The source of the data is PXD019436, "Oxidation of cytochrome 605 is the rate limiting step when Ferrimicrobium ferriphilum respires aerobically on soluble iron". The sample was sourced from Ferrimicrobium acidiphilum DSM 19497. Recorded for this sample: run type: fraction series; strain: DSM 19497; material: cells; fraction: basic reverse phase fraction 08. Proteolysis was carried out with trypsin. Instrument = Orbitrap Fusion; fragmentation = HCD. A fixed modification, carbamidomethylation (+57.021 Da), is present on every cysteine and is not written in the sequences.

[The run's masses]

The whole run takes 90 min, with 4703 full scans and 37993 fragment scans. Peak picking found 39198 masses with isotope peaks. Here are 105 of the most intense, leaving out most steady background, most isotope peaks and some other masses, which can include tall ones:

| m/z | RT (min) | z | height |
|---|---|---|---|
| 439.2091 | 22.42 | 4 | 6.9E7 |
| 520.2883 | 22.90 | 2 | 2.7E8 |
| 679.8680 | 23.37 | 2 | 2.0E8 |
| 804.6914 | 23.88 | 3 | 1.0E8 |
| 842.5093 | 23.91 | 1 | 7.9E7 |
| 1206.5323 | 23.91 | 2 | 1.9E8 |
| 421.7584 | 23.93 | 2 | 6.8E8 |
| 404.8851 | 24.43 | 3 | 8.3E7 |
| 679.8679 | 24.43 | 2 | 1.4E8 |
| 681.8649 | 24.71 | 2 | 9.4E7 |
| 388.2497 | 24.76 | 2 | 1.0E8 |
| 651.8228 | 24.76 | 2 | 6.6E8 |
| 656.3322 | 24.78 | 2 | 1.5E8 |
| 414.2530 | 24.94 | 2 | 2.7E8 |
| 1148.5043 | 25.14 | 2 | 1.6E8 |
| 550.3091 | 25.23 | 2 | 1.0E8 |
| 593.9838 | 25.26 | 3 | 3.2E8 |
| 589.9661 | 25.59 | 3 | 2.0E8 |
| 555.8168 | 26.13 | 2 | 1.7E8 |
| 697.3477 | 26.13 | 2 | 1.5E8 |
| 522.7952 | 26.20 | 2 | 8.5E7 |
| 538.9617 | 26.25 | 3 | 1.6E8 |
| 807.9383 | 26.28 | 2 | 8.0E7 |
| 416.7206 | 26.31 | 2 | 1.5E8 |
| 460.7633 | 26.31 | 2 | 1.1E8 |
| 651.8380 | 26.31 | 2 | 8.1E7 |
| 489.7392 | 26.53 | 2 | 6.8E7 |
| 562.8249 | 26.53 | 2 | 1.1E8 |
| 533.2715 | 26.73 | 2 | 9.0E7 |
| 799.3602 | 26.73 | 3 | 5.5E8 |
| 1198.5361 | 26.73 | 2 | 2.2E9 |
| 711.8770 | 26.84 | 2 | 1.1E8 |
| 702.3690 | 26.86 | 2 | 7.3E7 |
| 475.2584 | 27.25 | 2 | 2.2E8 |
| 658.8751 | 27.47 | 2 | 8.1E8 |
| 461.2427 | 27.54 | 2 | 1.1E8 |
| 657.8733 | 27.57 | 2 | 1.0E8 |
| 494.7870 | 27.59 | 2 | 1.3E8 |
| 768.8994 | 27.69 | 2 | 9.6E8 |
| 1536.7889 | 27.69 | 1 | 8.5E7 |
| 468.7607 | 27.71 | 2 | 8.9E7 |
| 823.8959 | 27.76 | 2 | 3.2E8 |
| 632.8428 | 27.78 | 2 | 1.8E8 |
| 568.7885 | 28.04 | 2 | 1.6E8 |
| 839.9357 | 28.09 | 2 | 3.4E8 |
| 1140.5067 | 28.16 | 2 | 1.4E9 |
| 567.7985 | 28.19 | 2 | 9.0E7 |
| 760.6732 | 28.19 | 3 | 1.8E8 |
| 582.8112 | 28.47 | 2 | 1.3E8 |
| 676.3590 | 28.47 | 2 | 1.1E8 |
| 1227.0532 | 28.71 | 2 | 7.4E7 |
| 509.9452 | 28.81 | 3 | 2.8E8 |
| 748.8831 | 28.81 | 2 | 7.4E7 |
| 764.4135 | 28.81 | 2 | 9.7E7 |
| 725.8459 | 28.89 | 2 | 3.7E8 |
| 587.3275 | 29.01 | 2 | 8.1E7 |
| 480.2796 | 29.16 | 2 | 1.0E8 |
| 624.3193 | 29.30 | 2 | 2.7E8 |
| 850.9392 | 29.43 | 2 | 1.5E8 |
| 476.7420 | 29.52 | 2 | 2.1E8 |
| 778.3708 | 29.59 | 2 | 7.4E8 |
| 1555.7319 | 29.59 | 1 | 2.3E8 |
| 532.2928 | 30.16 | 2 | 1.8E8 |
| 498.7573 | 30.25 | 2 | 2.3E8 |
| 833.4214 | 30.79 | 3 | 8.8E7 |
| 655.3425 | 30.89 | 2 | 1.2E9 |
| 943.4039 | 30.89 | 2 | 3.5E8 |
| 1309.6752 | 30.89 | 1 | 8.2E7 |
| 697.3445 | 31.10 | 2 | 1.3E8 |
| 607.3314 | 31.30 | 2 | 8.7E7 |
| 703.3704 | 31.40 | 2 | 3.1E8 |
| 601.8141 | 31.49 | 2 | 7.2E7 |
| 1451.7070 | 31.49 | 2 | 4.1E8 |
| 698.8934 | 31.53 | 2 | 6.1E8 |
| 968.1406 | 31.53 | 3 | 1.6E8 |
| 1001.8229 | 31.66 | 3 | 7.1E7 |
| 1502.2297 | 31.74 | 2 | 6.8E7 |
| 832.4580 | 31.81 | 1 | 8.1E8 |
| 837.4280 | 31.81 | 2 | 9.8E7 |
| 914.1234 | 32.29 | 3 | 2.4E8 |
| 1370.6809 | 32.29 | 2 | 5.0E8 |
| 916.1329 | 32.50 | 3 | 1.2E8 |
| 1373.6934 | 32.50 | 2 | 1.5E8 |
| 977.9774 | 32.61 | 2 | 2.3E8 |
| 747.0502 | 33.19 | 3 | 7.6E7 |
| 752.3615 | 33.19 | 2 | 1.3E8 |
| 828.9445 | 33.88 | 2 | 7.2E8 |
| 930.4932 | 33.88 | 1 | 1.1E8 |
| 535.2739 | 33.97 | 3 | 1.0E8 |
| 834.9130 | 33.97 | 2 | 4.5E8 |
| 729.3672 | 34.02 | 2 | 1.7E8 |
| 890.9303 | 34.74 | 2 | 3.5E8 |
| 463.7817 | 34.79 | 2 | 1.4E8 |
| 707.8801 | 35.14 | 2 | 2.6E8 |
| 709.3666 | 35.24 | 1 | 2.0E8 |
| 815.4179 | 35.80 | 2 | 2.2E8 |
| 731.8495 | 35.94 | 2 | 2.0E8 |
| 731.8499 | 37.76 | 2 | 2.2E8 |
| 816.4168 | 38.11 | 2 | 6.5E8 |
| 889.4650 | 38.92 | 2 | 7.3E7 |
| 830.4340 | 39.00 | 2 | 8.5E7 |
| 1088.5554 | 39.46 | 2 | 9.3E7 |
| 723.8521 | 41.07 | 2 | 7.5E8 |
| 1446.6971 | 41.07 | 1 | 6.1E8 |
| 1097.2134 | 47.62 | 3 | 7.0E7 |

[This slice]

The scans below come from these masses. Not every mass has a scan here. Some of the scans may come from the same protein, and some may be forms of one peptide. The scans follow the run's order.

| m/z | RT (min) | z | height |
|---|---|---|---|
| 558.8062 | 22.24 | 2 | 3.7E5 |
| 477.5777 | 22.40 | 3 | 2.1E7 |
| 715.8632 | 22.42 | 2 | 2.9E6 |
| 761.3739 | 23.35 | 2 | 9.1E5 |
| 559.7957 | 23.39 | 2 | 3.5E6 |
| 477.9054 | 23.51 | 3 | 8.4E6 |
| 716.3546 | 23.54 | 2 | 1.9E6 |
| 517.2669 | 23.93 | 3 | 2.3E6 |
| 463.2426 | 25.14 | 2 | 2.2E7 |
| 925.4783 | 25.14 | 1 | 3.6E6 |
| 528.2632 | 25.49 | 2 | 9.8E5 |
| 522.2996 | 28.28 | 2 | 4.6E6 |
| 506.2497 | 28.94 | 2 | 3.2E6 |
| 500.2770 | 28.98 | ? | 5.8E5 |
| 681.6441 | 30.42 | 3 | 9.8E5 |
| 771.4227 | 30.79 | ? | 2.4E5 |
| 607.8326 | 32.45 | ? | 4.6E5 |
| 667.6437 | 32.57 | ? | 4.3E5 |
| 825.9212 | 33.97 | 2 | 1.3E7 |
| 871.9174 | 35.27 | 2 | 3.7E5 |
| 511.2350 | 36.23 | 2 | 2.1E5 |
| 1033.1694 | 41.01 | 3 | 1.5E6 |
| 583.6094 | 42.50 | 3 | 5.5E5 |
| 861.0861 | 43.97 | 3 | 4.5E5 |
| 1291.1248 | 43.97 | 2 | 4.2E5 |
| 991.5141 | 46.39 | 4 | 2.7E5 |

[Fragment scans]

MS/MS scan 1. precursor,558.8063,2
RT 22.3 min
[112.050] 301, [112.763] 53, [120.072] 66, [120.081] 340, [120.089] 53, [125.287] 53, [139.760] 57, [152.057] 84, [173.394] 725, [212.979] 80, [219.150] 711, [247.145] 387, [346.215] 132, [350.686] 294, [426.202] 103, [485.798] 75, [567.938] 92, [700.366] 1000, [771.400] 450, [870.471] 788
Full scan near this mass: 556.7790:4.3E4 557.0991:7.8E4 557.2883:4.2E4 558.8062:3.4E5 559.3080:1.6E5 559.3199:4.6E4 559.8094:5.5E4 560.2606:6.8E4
Sequences that fit: {"FVVAPAQEQK": "90%"}
Interpreted peaks:
m/z 700.366: y6
m/z 870.471: y8
m/z 219.150: a2
m/z 771.400: y7
m/z 247.145: b2
m/z 120.081: imm F
m/z 350.686: y6++
m/z 346.215: b3
m/z 426.202: PAQE internal

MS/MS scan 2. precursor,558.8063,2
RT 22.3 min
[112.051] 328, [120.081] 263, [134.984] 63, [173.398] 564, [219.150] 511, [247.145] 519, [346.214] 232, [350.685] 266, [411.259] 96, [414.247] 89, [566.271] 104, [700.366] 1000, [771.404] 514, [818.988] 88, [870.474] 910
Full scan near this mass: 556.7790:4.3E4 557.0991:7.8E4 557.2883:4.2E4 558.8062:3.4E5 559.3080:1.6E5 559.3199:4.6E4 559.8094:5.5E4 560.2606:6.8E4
Same precursor as scan 1 and at about the same time. Recurring here: scan 1's b2, b3, y6, y6++, y7 and y8.
Sequences that fit: {"FVVAPAQEQK": "90%"}
Interpreted peaks:
m/z 700.366: y6
m/z 870.474: y8
m/z 247.145: b2
m/z 771.404: y7
m/z 219.150: a2
m/z 350.685: y6++
m/z 120.081: imm F
m/z 346.214: b3

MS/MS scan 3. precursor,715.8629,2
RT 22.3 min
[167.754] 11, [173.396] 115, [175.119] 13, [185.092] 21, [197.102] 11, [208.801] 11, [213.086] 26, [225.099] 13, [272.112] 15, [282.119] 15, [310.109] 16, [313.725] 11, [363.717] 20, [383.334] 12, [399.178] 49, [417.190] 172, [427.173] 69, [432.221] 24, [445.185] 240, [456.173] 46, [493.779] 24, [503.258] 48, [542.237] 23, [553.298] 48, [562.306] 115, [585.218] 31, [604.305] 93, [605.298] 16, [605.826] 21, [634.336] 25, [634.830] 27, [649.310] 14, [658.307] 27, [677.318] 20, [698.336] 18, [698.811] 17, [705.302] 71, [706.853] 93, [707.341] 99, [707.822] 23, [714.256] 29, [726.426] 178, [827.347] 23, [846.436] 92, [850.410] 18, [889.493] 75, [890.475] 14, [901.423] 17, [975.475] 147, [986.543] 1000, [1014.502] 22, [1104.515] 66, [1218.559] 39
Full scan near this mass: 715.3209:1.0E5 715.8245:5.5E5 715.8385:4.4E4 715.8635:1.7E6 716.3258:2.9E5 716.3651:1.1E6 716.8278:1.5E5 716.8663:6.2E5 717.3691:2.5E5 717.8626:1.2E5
Sequences that fit: {"YGSHPYPVIANGR": "99%"}
Interpreted peaks:
m/z 986.543: y9
m/z 445.185: b4
m/z 726.426: y7
m/z 417.190: a4
m/z 562.306: y10++
m/z 706.853: precursor-H2O++
m/z 889.493: y8
m/z 705.302: b6
m/z 427.173: b4-H2O
m/z 634.336: y12++
m/z 493.779: y9++
m/z 542.237: b5
m/z 1014.502: b9
m/z 605.826: y11++
m/z 363.717: y7++
m/z 901.423: b8
m/z 282.119: GSH internal
m/z 225.099: SH internal
m/z 175.119: y1
m/z 197.102: SH-CO internal

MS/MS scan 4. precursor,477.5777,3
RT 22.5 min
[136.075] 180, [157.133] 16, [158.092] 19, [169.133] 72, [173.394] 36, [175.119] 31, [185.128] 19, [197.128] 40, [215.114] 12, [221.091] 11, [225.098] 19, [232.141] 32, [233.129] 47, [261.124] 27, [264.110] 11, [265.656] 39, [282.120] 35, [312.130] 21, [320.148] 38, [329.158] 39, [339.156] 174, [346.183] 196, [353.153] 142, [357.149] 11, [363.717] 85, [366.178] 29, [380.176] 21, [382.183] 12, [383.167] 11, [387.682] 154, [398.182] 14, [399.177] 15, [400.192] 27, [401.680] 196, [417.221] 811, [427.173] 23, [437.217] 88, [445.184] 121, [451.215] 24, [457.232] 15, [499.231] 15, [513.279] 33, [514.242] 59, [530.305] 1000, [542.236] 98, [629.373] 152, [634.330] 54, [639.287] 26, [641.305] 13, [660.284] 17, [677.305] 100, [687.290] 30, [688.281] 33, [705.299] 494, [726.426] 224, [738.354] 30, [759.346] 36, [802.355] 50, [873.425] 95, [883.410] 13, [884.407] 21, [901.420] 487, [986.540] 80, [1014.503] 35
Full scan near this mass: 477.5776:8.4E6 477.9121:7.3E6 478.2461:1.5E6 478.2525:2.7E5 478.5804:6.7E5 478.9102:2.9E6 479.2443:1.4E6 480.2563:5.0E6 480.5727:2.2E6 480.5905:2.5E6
Same neutral mass as scan 3, at another charge and at about the same time. Shared peaks include scan 3's b6, b8, b9, y1, y7, y7++, y9 and y12++.
Sequences that fit: {"YGSHPYPVIANGR": "99%"}
Interpreted peaks:
m/z 530.305: y5
m/z 417.221: y4
m/z 705.299: b6
m/z 901.420: b8
m/z 726.426: y7
m/z 346.183: y3
m/z 401.680: b7++
m/z 136.075: imm Y
m/z 629.373: y6
m/z 353.153: b6++
m/z 445.184: b4
m/z 677.305: a6
m/z 542.236: b5
m/z 873.425: a8
m/z 363.717: y7++
m/z 986.540: y9
m/z 169.133: PV-CO internal
m/z 514.242: a5
m/z 634.330: y12++
m/z 802.355: b7
m/z 233.129: PY-CO internal
m/z 197.128: PV internal
m/z 265.656: y5++
m/z 329.158: y3-NH3
m/z 282.120: GSH internal
m/z 1014.503: b9
m/z 513.279: y5-NH3
m/z 232.141: y2
m/z 175.119: y1
m/z 687.290: b6-H2O
m/z 400.192: y4-NH3
m/z 261.124: PY internal
m/z 451.215: b8++
m/z 427.173: b4-H2O
m/z 158.092: y1-NH3
m/z 185.128: IA internal
m/z 225.098: SH internal
m/z 157.133: IA-CO internal
m/z 398.182: HPY internal
m/z 883.410: b8-H2O
m/z 215.114: y2-NH3
m/z 221.091: b2
m/z 264.110: GSH-H2O internal

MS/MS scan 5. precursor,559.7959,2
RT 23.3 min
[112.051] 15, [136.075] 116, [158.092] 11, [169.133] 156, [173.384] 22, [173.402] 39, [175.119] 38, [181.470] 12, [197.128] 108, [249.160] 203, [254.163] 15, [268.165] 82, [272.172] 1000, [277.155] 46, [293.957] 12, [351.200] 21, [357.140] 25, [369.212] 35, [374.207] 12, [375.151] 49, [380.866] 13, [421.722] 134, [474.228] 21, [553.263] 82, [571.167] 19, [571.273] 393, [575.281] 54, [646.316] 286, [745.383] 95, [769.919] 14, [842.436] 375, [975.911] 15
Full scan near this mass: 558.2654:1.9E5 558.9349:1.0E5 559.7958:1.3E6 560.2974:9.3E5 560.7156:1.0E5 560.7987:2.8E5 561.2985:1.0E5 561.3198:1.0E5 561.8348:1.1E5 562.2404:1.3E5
Sequences that fit: {"LYPVATSDPR": "99%"}
Interpreted peaks:
m/z 272.172: y2
m/z 571.273: PVATSD internal
m/z 842.436: y8
m/z 646.316: y6
m/z 249.160: a2
m/z 169.133: PV-CO internal
m/z 421.722: y8++
m/z 136.075: imm Y
m/z 197.128: PV internal
m/z 745.383: y7
m/z 268.165: PVA internal
m/z 575.281: y5
m/z 375.151: ATSD internal
m/z 277.155: b2
m/z 175.119: y1
m/z 369.212: PVAT internal
m/z 474.228: y4
m/z 254.163: y2-H2O
m/z 374.207: b3
m/z 158.092: y1-NH3

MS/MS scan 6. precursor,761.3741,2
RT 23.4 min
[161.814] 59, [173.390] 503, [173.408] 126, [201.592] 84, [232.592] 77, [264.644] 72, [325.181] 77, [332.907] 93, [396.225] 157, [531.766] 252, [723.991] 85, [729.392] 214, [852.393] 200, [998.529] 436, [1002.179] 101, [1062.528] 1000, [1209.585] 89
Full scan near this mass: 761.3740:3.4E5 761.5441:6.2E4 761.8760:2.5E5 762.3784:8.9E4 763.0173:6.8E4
Sequences that fit: {"LAAGM[+15.9949]PLQM[+15.9949]DSTVR": "60%"}
Interpreted peaks:
m/z 1062.528: y9
m/z 998.529: y9-CH4SO
m/z 531.766: y9++
m/z 852.393: y7
m/z 396.225: b5-CH4SO

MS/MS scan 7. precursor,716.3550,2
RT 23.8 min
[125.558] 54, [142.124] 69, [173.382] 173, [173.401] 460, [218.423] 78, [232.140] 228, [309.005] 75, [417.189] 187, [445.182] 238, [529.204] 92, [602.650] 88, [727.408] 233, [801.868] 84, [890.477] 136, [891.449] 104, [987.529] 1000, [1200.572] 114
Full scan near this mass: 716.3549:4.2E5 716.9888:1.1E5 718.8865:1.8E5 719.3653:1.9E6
Compared with scan 4, this peptide measures about 0.98 Da heavier. Recurring here: scan 4's b4 and y2. Moved by the same mass: that scan's y7 to 727.408, y9 to 987.529.
Sequences that fit: {"YGSHPYPVIAN[+0.9840]GR": "90%"}
Interpreted peaks:
m/z 987.529: y9
m/z 445.182: b4
m/z 727.408: y7
m/z 232.140: y2
m/z 417.189: a4
m/z 890.477: y8
m/z 1200.572: b11

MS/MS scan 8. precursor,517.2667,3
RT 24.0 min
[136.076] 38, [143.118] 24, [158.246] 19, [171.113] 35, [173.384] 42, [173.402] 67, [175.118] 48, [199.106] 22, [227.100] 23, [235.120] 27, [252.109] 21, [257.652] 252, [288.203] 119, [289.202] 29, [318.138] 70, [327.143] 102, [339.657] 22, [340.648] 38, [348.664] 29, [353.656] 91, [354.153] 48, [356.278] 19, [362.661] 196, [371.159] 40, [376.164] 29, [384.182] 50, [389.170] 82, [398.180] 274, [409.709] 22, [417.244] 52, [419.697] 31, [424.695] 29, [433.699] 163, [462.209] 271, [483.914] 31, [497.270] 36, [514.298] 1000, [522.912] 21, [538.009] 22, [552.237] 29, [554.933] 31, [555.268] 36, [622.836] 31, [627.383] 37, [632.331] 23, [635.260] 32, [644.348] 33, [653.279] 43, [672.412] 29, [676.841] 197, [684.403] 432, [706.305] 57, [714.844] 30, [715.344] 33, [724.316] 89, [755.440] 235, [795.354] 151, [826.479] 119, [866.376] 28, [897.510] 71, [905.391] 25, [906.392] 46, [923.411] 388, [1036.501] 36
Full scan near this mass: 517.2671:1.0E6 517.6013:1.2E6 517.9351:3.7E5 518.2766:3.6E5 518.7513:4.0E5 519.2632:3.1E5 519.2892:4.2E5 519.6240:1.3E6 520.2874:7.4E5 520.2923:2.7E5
Sequences that fit: {"NHHYTAAAGLPELR": "99%"}
Interpreted peaks:
m/z 514.298: y4
m/z 684.403: y6
m/z 923.411: b9
m/z 398.180: b7++
m/z 462.209: b9++
m/z 257.652: y4++
m/z 755.440: y7
m/z 362.661: b6++
m/z 433.699: b8++
m/z 795.354: b7
m/z 288.203: y2
m/z 826.479: y8
m/z 327.143: b5++
m/z 353.656: b6-H2O++
m/z 724.316: b6
m/z 389.170: b3
m/z 897.510: y9
m/z 318.138: b5-H2O++
m/z 706.305: b6-H2O
m/z 417.244: y3
m/z 175.118: y1
m/z 906.392: b9-NH3
m/z 653.279: b5
m/z 371.159: b3-H2O
m/z 136.076: imm Y
m/z 627.383: y5
m/z 497.270: y4-NH3
m/z 1036.501: b10
m/z 171.113: GL internal
m/z 424.695: b8-H2O++
m/z 143.118: GL-CO internal
m/z 252.109: b2

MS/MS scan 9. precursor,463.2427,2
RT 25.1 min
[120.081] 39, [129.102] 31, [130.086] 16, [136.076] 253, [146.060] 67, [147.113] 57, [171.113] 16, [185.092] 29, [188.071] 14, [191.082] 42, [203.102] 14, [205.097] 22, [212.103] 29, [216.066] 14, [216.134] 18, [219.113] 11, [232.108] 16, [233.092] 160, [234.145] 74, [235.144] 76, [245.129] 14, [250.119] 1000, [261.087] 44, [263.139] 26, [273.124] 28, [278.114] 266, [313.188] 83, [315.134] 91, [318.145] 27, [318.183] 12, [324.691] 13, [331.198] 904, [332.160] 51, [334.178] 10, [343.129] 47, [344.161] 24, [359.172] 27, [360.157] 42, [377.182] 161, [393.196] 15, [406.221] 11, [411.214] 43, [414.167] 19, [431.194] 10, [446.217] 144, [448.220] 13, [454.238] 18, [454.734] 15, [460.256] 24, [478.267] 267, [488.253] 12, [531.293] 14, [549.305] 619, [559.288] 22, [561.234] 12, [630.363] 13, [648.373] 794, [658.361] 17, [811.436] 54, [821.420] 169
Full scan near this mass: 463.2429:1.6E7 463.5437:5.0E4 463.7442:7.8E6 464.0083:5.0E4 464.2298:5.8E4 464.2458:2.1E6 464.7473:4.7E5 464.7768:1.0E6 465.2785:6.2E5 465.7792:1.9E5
Sequences that fit: {"NYVAFPSK": "99%"}
Interpreted peaks:
m/z 250.119: a2
m/z 331.198: y3
m/z 648.373: y6
m/z 549.305: y5
m/z 478.267: y4
m/z 278.114: b2
m/z 136.076: imm Y
m/z 377.182: b3
m/z 313.188: y3-H2O
m/z 235.144: YV-CO internal
m/z 234.145: y2
m/z 147.113: y1
m/z 811.436: y7
m/z 332.160: FPS internal
m/z 261.087: b2-NH3
m/z 360.157: b3-NH3
m/z 120.081: imm F
m/z 129.102: y1-H2O
m/z 185.092: PS internal
m/z 359.172: b3-H2O
m/z 263.139: YV internal
m/z 460.256: y4-H2O
m/z 454.238: precursor-H2O++
m/z 216.134: y2-H2O
m/z 171.113: VA internal
m/z 130.086: y1-NH3
m/z 454.734: precursor-NH3++
m/z 245.129: FP internal
m/z 531.293: y5-H2O
m/z 448.220: b4
m/z 630.363: y6-H2O
m/z 324.691: y6++
m/z 318.183: VAF internal
m/z 406.221: y7++
m/z 219.113: AF internal
m/z 334.178: YVA internal
m/z 431.194: b4-NH3

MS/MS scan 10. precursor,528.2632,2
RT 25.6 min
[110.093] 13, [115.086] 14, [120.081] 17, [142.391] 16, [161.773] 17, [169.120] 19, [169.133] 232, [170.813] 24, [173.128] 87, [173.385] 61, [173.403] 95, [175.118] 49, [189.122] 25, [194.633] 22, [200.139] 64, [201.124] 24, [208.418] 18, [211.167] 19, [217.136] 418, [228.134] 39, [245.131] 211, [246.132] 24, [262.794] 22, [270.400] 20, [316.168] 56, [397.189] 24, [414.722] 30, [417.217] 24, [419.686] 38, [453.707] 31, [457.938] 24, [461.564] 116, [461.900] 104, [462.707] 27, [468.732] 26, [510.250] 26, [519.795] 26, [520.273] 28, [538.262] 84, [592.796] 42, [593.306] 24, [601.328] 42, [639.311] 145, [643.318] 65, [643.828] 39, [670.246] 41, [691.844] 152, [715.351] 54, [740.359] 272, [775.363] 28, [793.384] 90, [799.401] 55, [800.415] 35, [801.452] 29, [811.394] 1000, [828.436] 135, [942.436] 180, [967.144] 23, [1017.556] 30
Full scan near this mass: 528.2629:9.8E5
Sequences that fit: {"LMATTTFDR": "99%"}
Interpreted peaks:
m/z 811.394: y7
m/z 217.136: a2
m/z 740.359: y6
m/z 245.131: b2
m/z 942.436: y8
m/z 639.311: y5
m/z 793.384: y7-H2O
m/z 538.262: y4
m/z 316.168: b3
m/z 175.118: y1
m/z 417.217: b4
m/z 120.081: imm F

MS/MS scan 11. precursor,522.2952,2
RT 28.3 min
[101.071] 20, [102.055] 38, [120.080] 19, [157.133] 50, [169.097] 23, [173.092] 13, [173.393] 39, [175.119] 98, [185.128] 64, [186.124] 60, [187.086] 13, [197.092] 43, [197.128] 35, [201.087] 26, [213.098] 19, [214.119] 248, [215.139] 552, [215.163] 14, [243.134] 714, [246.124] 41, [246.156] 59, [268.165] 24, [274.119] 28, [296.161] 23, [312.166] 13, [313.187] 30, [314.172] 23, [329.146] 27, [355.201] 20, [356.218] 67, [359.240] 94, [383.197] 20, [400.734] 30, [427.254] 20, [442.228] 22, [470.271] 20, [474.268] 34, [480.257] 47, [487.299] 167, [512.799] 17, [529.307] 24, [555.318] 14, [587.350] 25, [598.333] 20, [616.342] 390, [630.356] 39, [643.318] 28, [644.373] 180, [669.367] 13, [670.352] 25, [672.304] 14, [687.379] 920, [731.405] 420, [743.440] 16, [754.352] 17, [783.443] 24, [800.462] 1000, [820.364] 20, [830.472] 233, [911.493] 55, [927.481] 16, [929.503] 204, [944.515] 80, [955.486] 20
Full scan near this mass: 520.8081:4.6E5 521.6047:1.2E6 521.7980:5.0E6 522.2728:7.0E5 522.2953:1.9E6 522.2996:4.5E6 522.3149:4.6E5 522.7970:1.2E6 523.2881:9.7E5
Sequences that fit: {"VNVSGLDAIR": "98%"}
Interpreted peaks:
m/z 731.405: y7
m/z 214.119: b2
m/z 830.472: y8
m/z 644.373: y6
m/z 175.119: y1
m/z 359.240: y3
m/z 944.515: y9
m/z 186.124: a2
m/z 197.092: b2-NH3
m/z 474.268: y4
m/z 313.187: b3
m/z 587.350: y5
m/z 296.161: b3-NH3
m/z 383.197: b4-NH3
m/z 927.481: y9-NH3
Apparently also in the isolation window: LEIAEQLAR (2+, m/z 521.80): b2 243.134, y2 246.156, b3 356.218, b4 427.254, y4 487.299, y5 616.342, y6 687.379, y7 800.462, y8 929.503

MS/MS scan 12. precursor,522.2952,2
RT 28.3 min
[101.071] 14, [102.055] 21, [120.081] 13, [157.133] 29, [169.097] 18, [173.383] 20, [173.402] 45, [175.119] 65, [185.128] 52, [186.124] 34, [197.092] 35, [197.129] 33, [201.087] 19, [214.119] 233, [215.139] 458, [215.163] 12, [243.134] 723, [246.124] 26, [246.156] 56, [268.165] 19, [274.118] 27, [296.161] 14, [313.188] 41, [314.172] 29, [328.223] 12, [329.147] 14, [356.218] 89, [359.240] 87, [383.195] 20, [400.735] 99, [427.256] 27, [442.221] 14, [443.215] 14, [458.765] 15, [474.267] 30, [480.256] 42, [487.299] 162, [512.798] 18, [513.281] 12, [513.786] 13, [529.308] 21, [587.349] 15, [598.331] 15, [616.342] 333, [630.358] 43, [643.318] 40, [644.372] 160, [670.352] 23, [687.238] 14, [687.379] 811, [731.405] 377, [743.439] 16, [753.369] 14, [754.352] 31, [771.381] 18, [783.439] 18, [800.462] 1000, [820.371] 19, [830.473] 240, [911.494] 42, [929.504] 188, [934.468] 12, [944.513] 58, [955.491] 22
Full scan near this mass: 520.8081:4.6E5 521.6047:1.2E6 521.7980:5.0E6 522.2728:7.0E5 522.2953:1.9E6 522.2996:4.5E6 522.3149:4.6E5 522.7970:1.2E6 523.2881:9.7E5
Same precursor as scan 11 and at about the same time. Recurring here: scan 11's y1, y3, y4, y5, y6, y7, y8 and y9.
Sequences that fit: {"VNVSGLDAIR": "99%"}
Interpreted peaks:
m/z 731.405: y7
m/z 830.473: y8
m/z 214.119: b2
m/z 644.372: y6
m/z 359.240: y3
m/z 175.119: y1
m/z 944.513: y9
m/z 313.188: b3
m/z 197.092: b2-NH3
m/z 186.124: a2
m/z 474.267: y4
m/z 383.195: b4-NH3
m/z 587.349: y5
m/z 296.161: b3-NH3
m/z 513.786: precursor-NH3++
Apparently also in the isolation window: LEIAEQLAR (2+, m/z 521.80): b2 243.134, y2 246.156, b3 356.218, b4 427.256, y4 487.299, y5 616.342, y6 687.379, y7 800.462, y8 929.504

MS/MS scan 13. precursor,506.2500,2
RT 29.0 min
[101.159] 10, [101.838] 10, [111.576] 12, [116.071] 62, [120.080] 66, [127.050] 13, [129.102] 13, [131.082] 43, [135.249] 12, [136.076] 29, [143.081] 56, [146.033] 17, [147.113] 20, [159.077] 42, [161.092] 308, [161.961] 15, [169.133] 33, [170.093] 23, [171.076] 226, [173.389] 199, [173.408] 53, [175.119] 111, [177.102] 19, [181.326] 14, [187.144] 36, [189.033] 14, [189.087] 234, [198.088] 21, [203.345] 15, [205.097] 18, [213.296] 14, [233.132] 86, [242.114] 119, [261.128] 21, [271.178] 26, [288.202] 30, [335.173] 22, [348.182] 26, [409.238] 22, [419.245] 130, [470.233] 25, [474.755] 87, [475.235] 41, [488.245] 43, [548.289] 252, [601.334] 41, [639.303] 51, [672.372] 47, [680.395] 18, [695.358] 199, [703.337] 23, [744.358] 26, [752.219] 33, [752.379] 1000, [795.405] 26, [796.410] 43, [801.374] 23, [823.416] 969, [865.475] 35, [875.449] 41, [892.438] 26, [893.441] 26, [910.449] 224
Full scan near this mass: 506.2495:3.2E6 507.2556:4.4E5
Sequences that fit: {"TSAGFEMLR": "99%"}
Interpreted peaks:
m/z 752.379: y6
m/z 823.416: y7
m/z 161.092: a2
m/z 548.289: y4
m/z 189.087: b2
m/z 171.076: b2-H2O
m/z 910.449: y8
m/z 695.358: y5
m/z 419.245: y3
m/z 242.114: b3-H2O
m/z 175.119: y1
m/z 120.080: imm F
m/z 131.082: SA-CO internal
m/z 159.077: SA internal
m/z 288.202: y2
m/z 893.441: y8-H2O isotope
m/z 892.438: y8-H2O
m/z 348.182: y5++
m/z 271.178: y2-NH3
m/z 177.102: GF-CO internal
m/z 205.097: GF internal

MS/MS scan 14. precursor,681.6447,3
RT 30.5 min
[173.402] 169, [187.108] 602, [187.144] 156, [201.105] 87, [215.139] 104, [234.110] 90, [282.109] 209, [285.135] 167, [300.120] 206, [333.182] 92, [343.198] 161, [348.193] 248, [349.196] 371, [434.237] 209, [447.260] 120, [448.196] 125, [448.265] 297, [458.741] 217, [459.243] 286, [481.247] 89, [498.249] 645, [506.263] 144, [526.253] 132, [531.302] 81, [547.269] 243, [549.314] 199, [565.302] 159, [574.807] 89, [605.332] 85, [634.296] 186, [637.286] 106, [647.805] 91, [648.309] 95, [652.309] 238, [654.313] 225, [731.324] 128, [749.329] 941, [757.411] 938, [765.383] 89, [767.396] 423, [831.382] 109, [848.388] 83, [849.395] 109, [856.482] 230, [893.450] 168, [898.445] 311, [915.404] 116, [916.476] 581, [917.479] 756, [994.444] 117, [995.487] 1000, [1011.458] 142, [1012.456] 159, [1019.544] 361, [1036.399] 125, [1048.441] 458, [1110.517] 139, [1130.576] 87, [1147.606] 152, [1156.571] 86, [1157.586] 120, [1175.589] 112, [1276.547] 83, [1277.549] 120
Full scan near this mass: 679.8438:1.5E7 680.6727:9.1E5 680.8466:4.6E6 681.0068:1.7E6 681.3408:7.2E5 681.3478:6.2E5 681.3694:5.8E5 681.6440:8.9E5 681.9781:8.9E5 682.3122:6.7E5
Sequences that fit: {"HFYVSDPSDPMIQSYEK": "99%"}
Interpreted peaks:
m/z 995.487: y8
m/z 749.329: b6
m/z 498.249: y8++
m/z 1048.441: b9
m/z 767.396: y6
m/z 898.445: y7
m/z 547.269: b4
m/z 654.313: y5
m/z 282.109: SDP-H2O internal
m/z 300.120: SDP internal
m/z 634.296: b5
m/z 285.135: b2
m/z 1110.517: y9
m/z 526.253: y4
m/z 731.324: b6-H2O
m/z 448.196: b3
m/z 1277.549: b11 isotope
m/z 915.404: b8-H2O
m/z 637.286: y5-NH3
m/z 648.309: y11++ isotope
m/z 647.805: y11++
m/z 1276.547: b11

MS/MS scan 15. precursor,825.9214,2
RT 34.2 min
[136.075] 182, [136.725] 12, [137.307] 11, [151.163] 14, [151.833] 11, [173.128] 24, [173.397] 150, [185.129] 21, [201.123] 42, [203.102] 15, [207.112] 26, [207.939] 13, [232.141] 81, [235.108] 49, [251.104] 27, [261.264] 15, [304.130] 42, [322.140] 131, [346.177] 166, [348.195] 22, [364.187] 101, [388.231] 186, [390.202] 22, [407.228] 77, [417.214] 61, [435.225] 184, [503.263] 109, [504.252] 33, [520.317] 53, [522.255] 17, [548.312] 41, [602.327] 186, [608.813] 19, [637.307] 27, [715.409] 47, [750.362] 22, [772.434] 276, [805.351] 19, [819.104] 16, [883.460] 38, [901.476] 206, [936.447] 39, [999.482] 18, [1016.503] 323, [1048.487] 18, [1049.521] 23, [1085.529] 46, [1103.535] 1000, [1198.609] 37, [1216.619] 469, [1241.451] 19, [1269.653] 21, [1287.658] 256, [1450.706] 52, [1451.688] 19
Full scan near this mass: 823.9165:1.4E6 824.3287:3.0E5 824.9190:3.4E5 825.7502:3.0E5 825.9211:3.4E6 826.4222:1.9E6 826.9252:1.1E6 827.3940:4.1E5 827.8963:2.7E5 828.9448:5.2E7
Sequences that fit: {"LSYALSDEGIVDGVGR": "99%"}
Interpreted peaks:
m/z 1103.535: y11
m/z 1216.619: y12
m/z 1016.503: y10
m/z 772.434: y8
m/z 1287.658: y13
m/z 901.476: y9
m/z 388.231: y4
m/z 602.327: y6
m/z 435.225: b4
m/z 136.075: imm Y
m/z 346.177: b3-H2O
m/z 322.140: SYA internal
m/z 503.263: y5
m/z 364.187: b3
m/z 232.141: y2
m/z 407.228: a4
m/z 417.214: b4-H2O
m/z 520.317: a5
m/z 235.108: YA internal
m/z 715.409: y7
m/z 1085.529: y11-H2O
m/z 201.123: b2
m/z 304.130: SYA-H2O internal
m/z 548.312: b5
m/z 883.460: y9-H2O
m/z 1198.609: y12-H2O
m/z 251.104: SY internal
m/z 207.112: YA-CO internal
m/z 173.128: a2
m/z 1049.521: b10
m/z 750.362: b7
m/z 348.195: YAL internal
m/z 1269.653: y13-H2O
m/z 185.129: AL internal
m/z 608.813: y12++
m/z 999.482: y10-NH3

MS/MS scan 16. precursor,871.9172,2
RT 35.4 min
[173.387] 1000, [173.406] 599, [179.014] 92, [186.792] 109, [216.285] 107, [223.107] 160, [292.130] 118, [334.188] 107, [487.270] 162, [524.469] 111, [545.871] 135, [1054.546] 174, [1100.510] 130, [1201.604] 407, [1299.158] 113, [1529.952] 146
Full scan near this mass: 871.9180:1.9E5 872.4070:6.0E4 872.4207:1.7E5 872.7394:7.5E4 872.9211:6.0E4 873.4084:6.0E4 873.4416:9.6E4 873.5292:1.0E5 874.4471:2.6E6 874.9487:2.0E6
Sequences that fit: {"SYYQFNSLSIETYK": "60%"}
Interpreted peaks:
m/z 1201.604: y10
m/z 1054.546: y9
m/z 223.107: a2

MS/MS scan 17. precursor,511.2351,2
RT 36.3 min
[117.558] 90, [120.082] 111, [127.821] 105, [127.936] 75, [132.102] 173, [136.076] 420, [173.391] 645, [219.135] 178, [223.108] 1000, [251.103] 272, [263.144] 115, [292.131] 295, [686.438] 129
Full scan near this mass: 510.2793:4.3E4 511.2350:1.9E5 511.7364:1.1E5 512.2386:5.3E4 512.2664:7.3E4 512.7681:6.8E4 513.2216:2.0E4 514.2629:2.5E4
Sequences that fit: {"SYYQFNSL": "60%"}
Interpreted peaks:
m/z 223.108: a2
m/z 136.076: imm Y
m/z 292.131: YQ internal
m/z 251.103: b2
m/z 219.135: y2
m/z 132.102: y1
m/z 120.082: imm F

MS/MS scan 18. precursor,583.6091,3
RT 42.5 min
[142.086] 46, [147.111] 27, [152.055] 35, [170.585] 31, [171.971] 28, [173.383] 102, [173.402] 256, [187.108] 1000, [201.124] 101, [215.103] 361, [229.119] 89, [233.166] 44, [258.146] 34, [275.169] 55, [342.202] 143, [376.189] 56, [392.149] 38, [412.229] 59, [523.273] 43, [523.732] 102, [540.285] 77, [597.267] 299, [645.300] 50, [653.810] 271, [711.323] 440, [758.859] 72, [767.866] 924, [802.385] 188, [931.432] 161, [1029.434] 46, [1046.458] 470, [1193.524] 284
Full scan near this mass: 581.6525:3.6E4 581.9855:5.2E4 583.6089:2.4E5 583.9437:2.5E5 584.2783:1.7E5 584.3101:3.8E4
Sequences that fit: {"DVLDLFDEFDQHQK": "99%"}
Interpreted peaks:
m/z 187.108: a2
m/z 767.866: y12++
m/z 1046.458: y8
m/z 711.323: y11++
m/z 215.103: b2
m/z 597.267: y9++
m/z 1193.524: y9
m/z 653.810: y10++
m/z 802.385: y6
m/z 931.432: y7
m/z 342.202: LDL internal
m/z 523.732: y8++
m/z 201.124: LD-CO internal
m/z 229.119: LD internal
m/z 540.285: y4
m/z 758.859: y12-H2O++
m/z 412.229: y3
m/z 376.189: DLF internal
m/z 275.169: y2
m/z 645.300: y10-NH3++
m/z 1029.434: y8-NH3
m/z 392.149: FDE internal
m/z 258.146: y2-NH3
m/z 147.111: y1

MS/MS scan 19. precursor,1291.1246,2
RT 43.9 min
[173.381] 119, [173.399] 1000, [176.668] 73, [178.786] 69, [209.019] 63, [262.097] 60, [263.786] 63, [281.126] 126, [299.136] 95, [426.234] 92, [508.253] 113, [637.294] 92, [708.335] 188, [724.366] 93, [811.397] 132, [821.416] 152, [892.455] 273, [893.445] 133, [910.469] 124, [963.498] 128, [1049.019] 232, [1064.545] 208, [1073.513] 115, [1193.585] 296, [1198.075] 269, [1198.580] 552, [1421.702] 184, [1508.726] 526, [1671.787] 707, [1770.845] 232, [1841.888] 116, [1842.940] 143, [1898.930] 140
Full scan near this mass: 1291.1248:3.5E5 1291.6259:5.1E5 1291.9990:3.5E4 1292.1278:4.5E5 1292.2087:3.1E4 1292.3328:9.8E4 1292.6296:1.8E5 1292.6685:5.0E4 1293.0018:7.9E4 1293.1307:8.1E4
Sequences that fit: {"VSPSNPTGAVYSEVETAAIAEFADR": "99%"}
Interpreted peaks:
m/z 1671.787: y15
m/z 1198.580: y23++ isotope
m/z 1508.726: y14
m/z 1193.585: y11
m/z 892.455: y8
m/z 1198.075: y23++
m/z 1770.845: y16
m/z 1049.019: y20++
m/z 1064.545: y10
m/z 708.335: y6
m/z 1421.702: y13
m/z 821.416: y7
m/z 1898.930: y18
m/z 893.445: b10-NH3
m/z 811.397: b9
m/z 963.498: y9
m/z 281.126: PSN-H2O internal
m/z 910.469: b10
m/z 1841.888: y17
m/z 1073.513: b11
m/z 508.253: y4
m/z 299.136: PSN internal
m/z 426.234: PTGAV internal
m/z 637.294: y5

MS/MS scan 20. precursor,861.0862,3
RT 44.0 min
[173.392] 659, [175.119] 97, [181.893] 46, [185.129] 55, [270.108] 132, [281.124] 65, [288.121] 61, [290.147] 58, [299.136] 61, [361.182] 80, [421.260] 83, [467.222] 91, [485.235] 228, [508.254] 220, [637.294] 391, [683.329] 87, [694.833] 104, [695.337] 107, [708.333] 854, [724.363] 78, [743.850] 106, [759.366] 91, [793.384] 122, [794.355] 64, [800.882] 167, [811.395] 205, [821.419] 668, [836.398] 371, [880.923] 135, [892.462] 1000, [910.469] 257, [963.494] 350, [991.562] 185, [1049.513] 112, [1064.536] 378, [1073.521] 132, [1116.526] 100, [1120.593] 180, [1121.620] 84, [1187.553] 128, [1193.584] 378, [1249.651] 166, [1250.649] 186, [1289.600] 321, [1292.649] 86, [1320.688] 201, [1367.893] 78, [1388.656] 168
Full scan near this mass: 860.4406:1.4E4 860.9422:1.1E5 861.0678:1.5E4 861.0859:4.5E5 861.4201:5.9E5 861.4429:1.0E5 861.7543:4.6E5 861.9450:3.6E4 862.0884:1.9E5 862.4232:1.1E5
The same neutral mass as scan 19, at another charge and at about the same time. Recurring here: that scan's y4, y5, y6, y7, y8, y9, y10 and y11.
Sequences that fit: {"VSPSNPTGAVYSEVETAAIAEFADR": "99%"}
Interpreted peaks:
m/z 892.462: y8
m/z 708.333: y6
m/z 821.419: y7
m/z 637.294: y5
m/z 1193.584: y11
m/z 1064.536: y10
m/z 836.398: y15++
m/z 963.494: y9
m/z 1289.600: b13
m/z 910.469: b10
m/z 485.235: b5
m/z 508.254: y4
m/z 811.395: b9
m/z 1388.656: b14
m/z 1073.521: b11
m/z 793.384: b9-H2O
m/z 175.119: y1
m/z 467.222: b5-H2O
m/z 683.329: b7
m/z 1292.649: y12
m/z 361.182: y3
m/z 281.124: PSN-H2O internal
m/z 794.355: b9-NH3
m/z 299.136: PSN internal
m/z 290.147: y2
m/z 185.129: AI internal

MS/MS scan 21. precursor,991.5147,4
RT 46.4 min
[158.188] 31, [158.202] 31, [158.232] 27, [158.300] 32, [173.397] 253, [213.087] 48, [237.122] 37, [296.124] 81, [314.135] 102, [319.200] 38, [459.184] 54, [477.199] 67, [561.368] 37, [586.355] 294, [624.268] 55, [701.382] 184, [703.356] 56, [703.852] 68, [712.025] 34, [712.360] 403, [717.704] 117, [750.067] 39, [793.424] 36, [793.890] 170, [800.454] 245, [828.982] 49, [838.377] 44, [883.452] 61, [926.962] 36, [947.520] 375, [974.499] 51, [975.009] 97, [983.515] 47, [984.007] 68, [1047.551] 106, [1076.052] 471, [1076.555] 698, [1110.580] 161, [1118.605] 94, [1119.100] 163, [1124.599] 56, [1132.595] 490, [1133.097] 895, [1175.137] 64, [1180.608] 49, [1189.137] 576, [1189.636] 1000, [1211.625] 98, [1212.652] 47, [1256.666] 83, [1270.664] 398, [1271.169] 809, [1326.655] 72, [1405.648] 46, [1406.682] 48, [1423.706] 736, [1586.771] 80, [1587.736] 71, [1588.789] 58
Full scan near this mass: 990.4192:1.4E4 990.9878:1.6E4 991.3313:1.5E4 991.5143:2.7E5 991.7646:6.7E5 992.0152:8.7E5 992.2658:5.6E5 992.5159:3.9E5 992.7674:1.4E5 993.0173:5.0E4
Sequences that fit: {"ASTNLAVFHSPFLAHATSLQGLLYPDTYFVDPLGTAK": "90%"}
Interpreted peaks:
m/z 1189.636: b23++ isotope
m/z 1133.097: b22++ isotope
m/z 1271.169: b24++ isotope
m/z 1423.706: y13
m/z 1076.555: b21++ isotope
m/z 1189.137: b23++
m/z 1132.595: b22++
m/z 1076.052: b21++
m/z 712.360: y13++
m/z 1270.664: b24++
m/z 947.520: y9
m/z 586.355: y6
m/z 800.454: y8
m/z 701.382: y7
m/z 793.890: y14++
m/z 1110.580: y10
m/z 717.704: b21+++
m/z 1047.551: b20++
m/z 314.135: PDT internal
m/z 1211.625: y11
m/z 975.009: b19-NH3++
m/z 296.124: PDT-H2O internal
m/z 1586.771: y14
m/z 1326.655: y12
m/z 703.852: y13-NH3++
m/z 477.199: YPDT internal
m/z 883.452: b17++
m/z 703.356: y13-H2O++
m/z 624.268: PDTYF internal
m/z 974.499: b19-H2O++
m/z 213.087: PD internal
m/z 1406.682: y13-NH3
m/z 983.515: b19++
m/z 319.200: y3
m/z 926.962: b18++

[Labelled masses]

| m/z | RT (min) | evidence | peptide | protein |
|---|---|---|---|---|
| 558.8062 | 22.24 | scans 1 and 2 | FVVAPAQEQK | Uncharacterized protein (A0A0D8FVY4) |
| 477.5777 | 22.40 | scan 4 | YGSHPYPVIANGR | Uncharacterized protein (A0A0D8FVY4) |
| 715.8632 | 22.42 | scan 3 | YGSHPYPVIANGR | Uncharacterized protein (A0A0D8FVY4) |
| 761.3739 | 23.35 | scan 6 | LAAGM[+15.9949]PLQM[+15.9949]DSTVR (uncertain) | mltG, if the peptide is right |
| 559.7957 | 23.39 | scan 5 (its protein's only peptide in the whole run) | LYPVATSDPR | Endo-beta-1,6-galactanase-like domain-containing protein (A0A0D8FXS2) (rests on one peptide) |
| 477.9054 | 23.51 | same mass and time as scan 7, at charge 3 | YGSHPYPVIAN[+0.9840]GR | Uncharacterized protein (A0A0D8FVY4) |
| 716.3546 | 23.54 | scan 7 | YGSHPYPVIAN[+0.9840]GR | Uncharacterized protein (A0A0D8FVY4) |
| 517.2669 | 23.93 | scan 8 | NHHYTAAAGLPELR | Aminotransferase (A0A0D8FWK7) |
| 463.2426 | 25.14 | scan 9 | NYVAFPSK | Uncharacterized protein (A0A0D8FVY4) |
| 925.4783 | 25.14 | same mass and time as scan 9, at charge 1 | NYVAFPSK | Uncharacterized protein (A0A0D8FVY4) |
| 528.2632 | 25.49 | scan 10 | LMATTTFDR | betI2 |
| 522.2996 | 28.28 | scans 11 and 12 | VNVSGLDAIR | betI2 |
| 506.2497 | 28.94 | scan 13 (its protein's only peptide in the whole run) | TSAGFEMLR | Vitamin K epoxide reductase family protein (A0A0D8FXE3) (rests on one peptide) |
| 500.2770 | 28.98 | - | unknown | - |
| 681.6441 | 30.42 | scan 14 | HFYVSDPSDPMIQSYEK | Uncharacterized protein (A0A0D8FVY4) |
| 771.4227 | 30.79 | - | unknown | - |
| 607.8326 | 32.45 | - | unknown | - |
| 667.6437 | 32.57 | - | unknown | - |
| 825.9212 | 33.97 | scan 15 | LSYALSDEGIVDGVGR | Aminotransferase (A0A0D8FWK7) |
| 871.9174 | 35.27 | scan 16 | SYYQFNSLSIETYK (uncertain) | Uncharacterized protein (A0A0D8FVY4), if the peptide is right |
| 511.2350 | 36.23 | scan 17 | SYYQFNSL (uncertain) | Uncharacterized protein (A0A0D8FVY4), if the peptide is right |
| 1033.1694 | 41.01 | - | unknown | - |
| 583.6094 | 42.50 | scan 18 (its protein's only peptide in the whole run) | DVLDLFDEFDQHQK | fdhD (rests on one peptide) |
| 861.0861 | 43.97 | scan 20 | VSPSNPTGAVYSEVETAAIAEFADR | Aminotransferase (A0A0D8FWK7) |
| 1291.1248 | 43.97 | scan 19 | VSPSNPTGAVYSEVETAAIAEFADR | Aminotransferase (A0A0D8FWK7) |
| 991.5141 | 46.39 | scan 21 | ASTNLAVFHSPFLAHATSLQGLLYPDTYFVDPLGTAK | mltG |

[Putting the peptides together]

- Scans 1, 2, 3, 4, 7, 9 and 14: 4 peptides of Uncharacterized protein (FEAC_18960, A0A0D8FVY4). These scans cover residues 143-150, 309-318, 563-575 and 630-646 of its 954 residues. Scans 16 and 17 may belong here too.
- Scans 8, 15, 19 and 20: 3 peptides of Aminotransferase (FEAC_05990, A0A0D8FWK7). These scans cover residues 64-77, 174-198 and 378-393 of its 401 residues.
- Scans 10, 11 and 12: 2 peptides of HTH-type transcriptional regulator BetI (betI2, A0A0D8FQ59). These scans cover residues 9-18 and 36-44 of its 234 residues.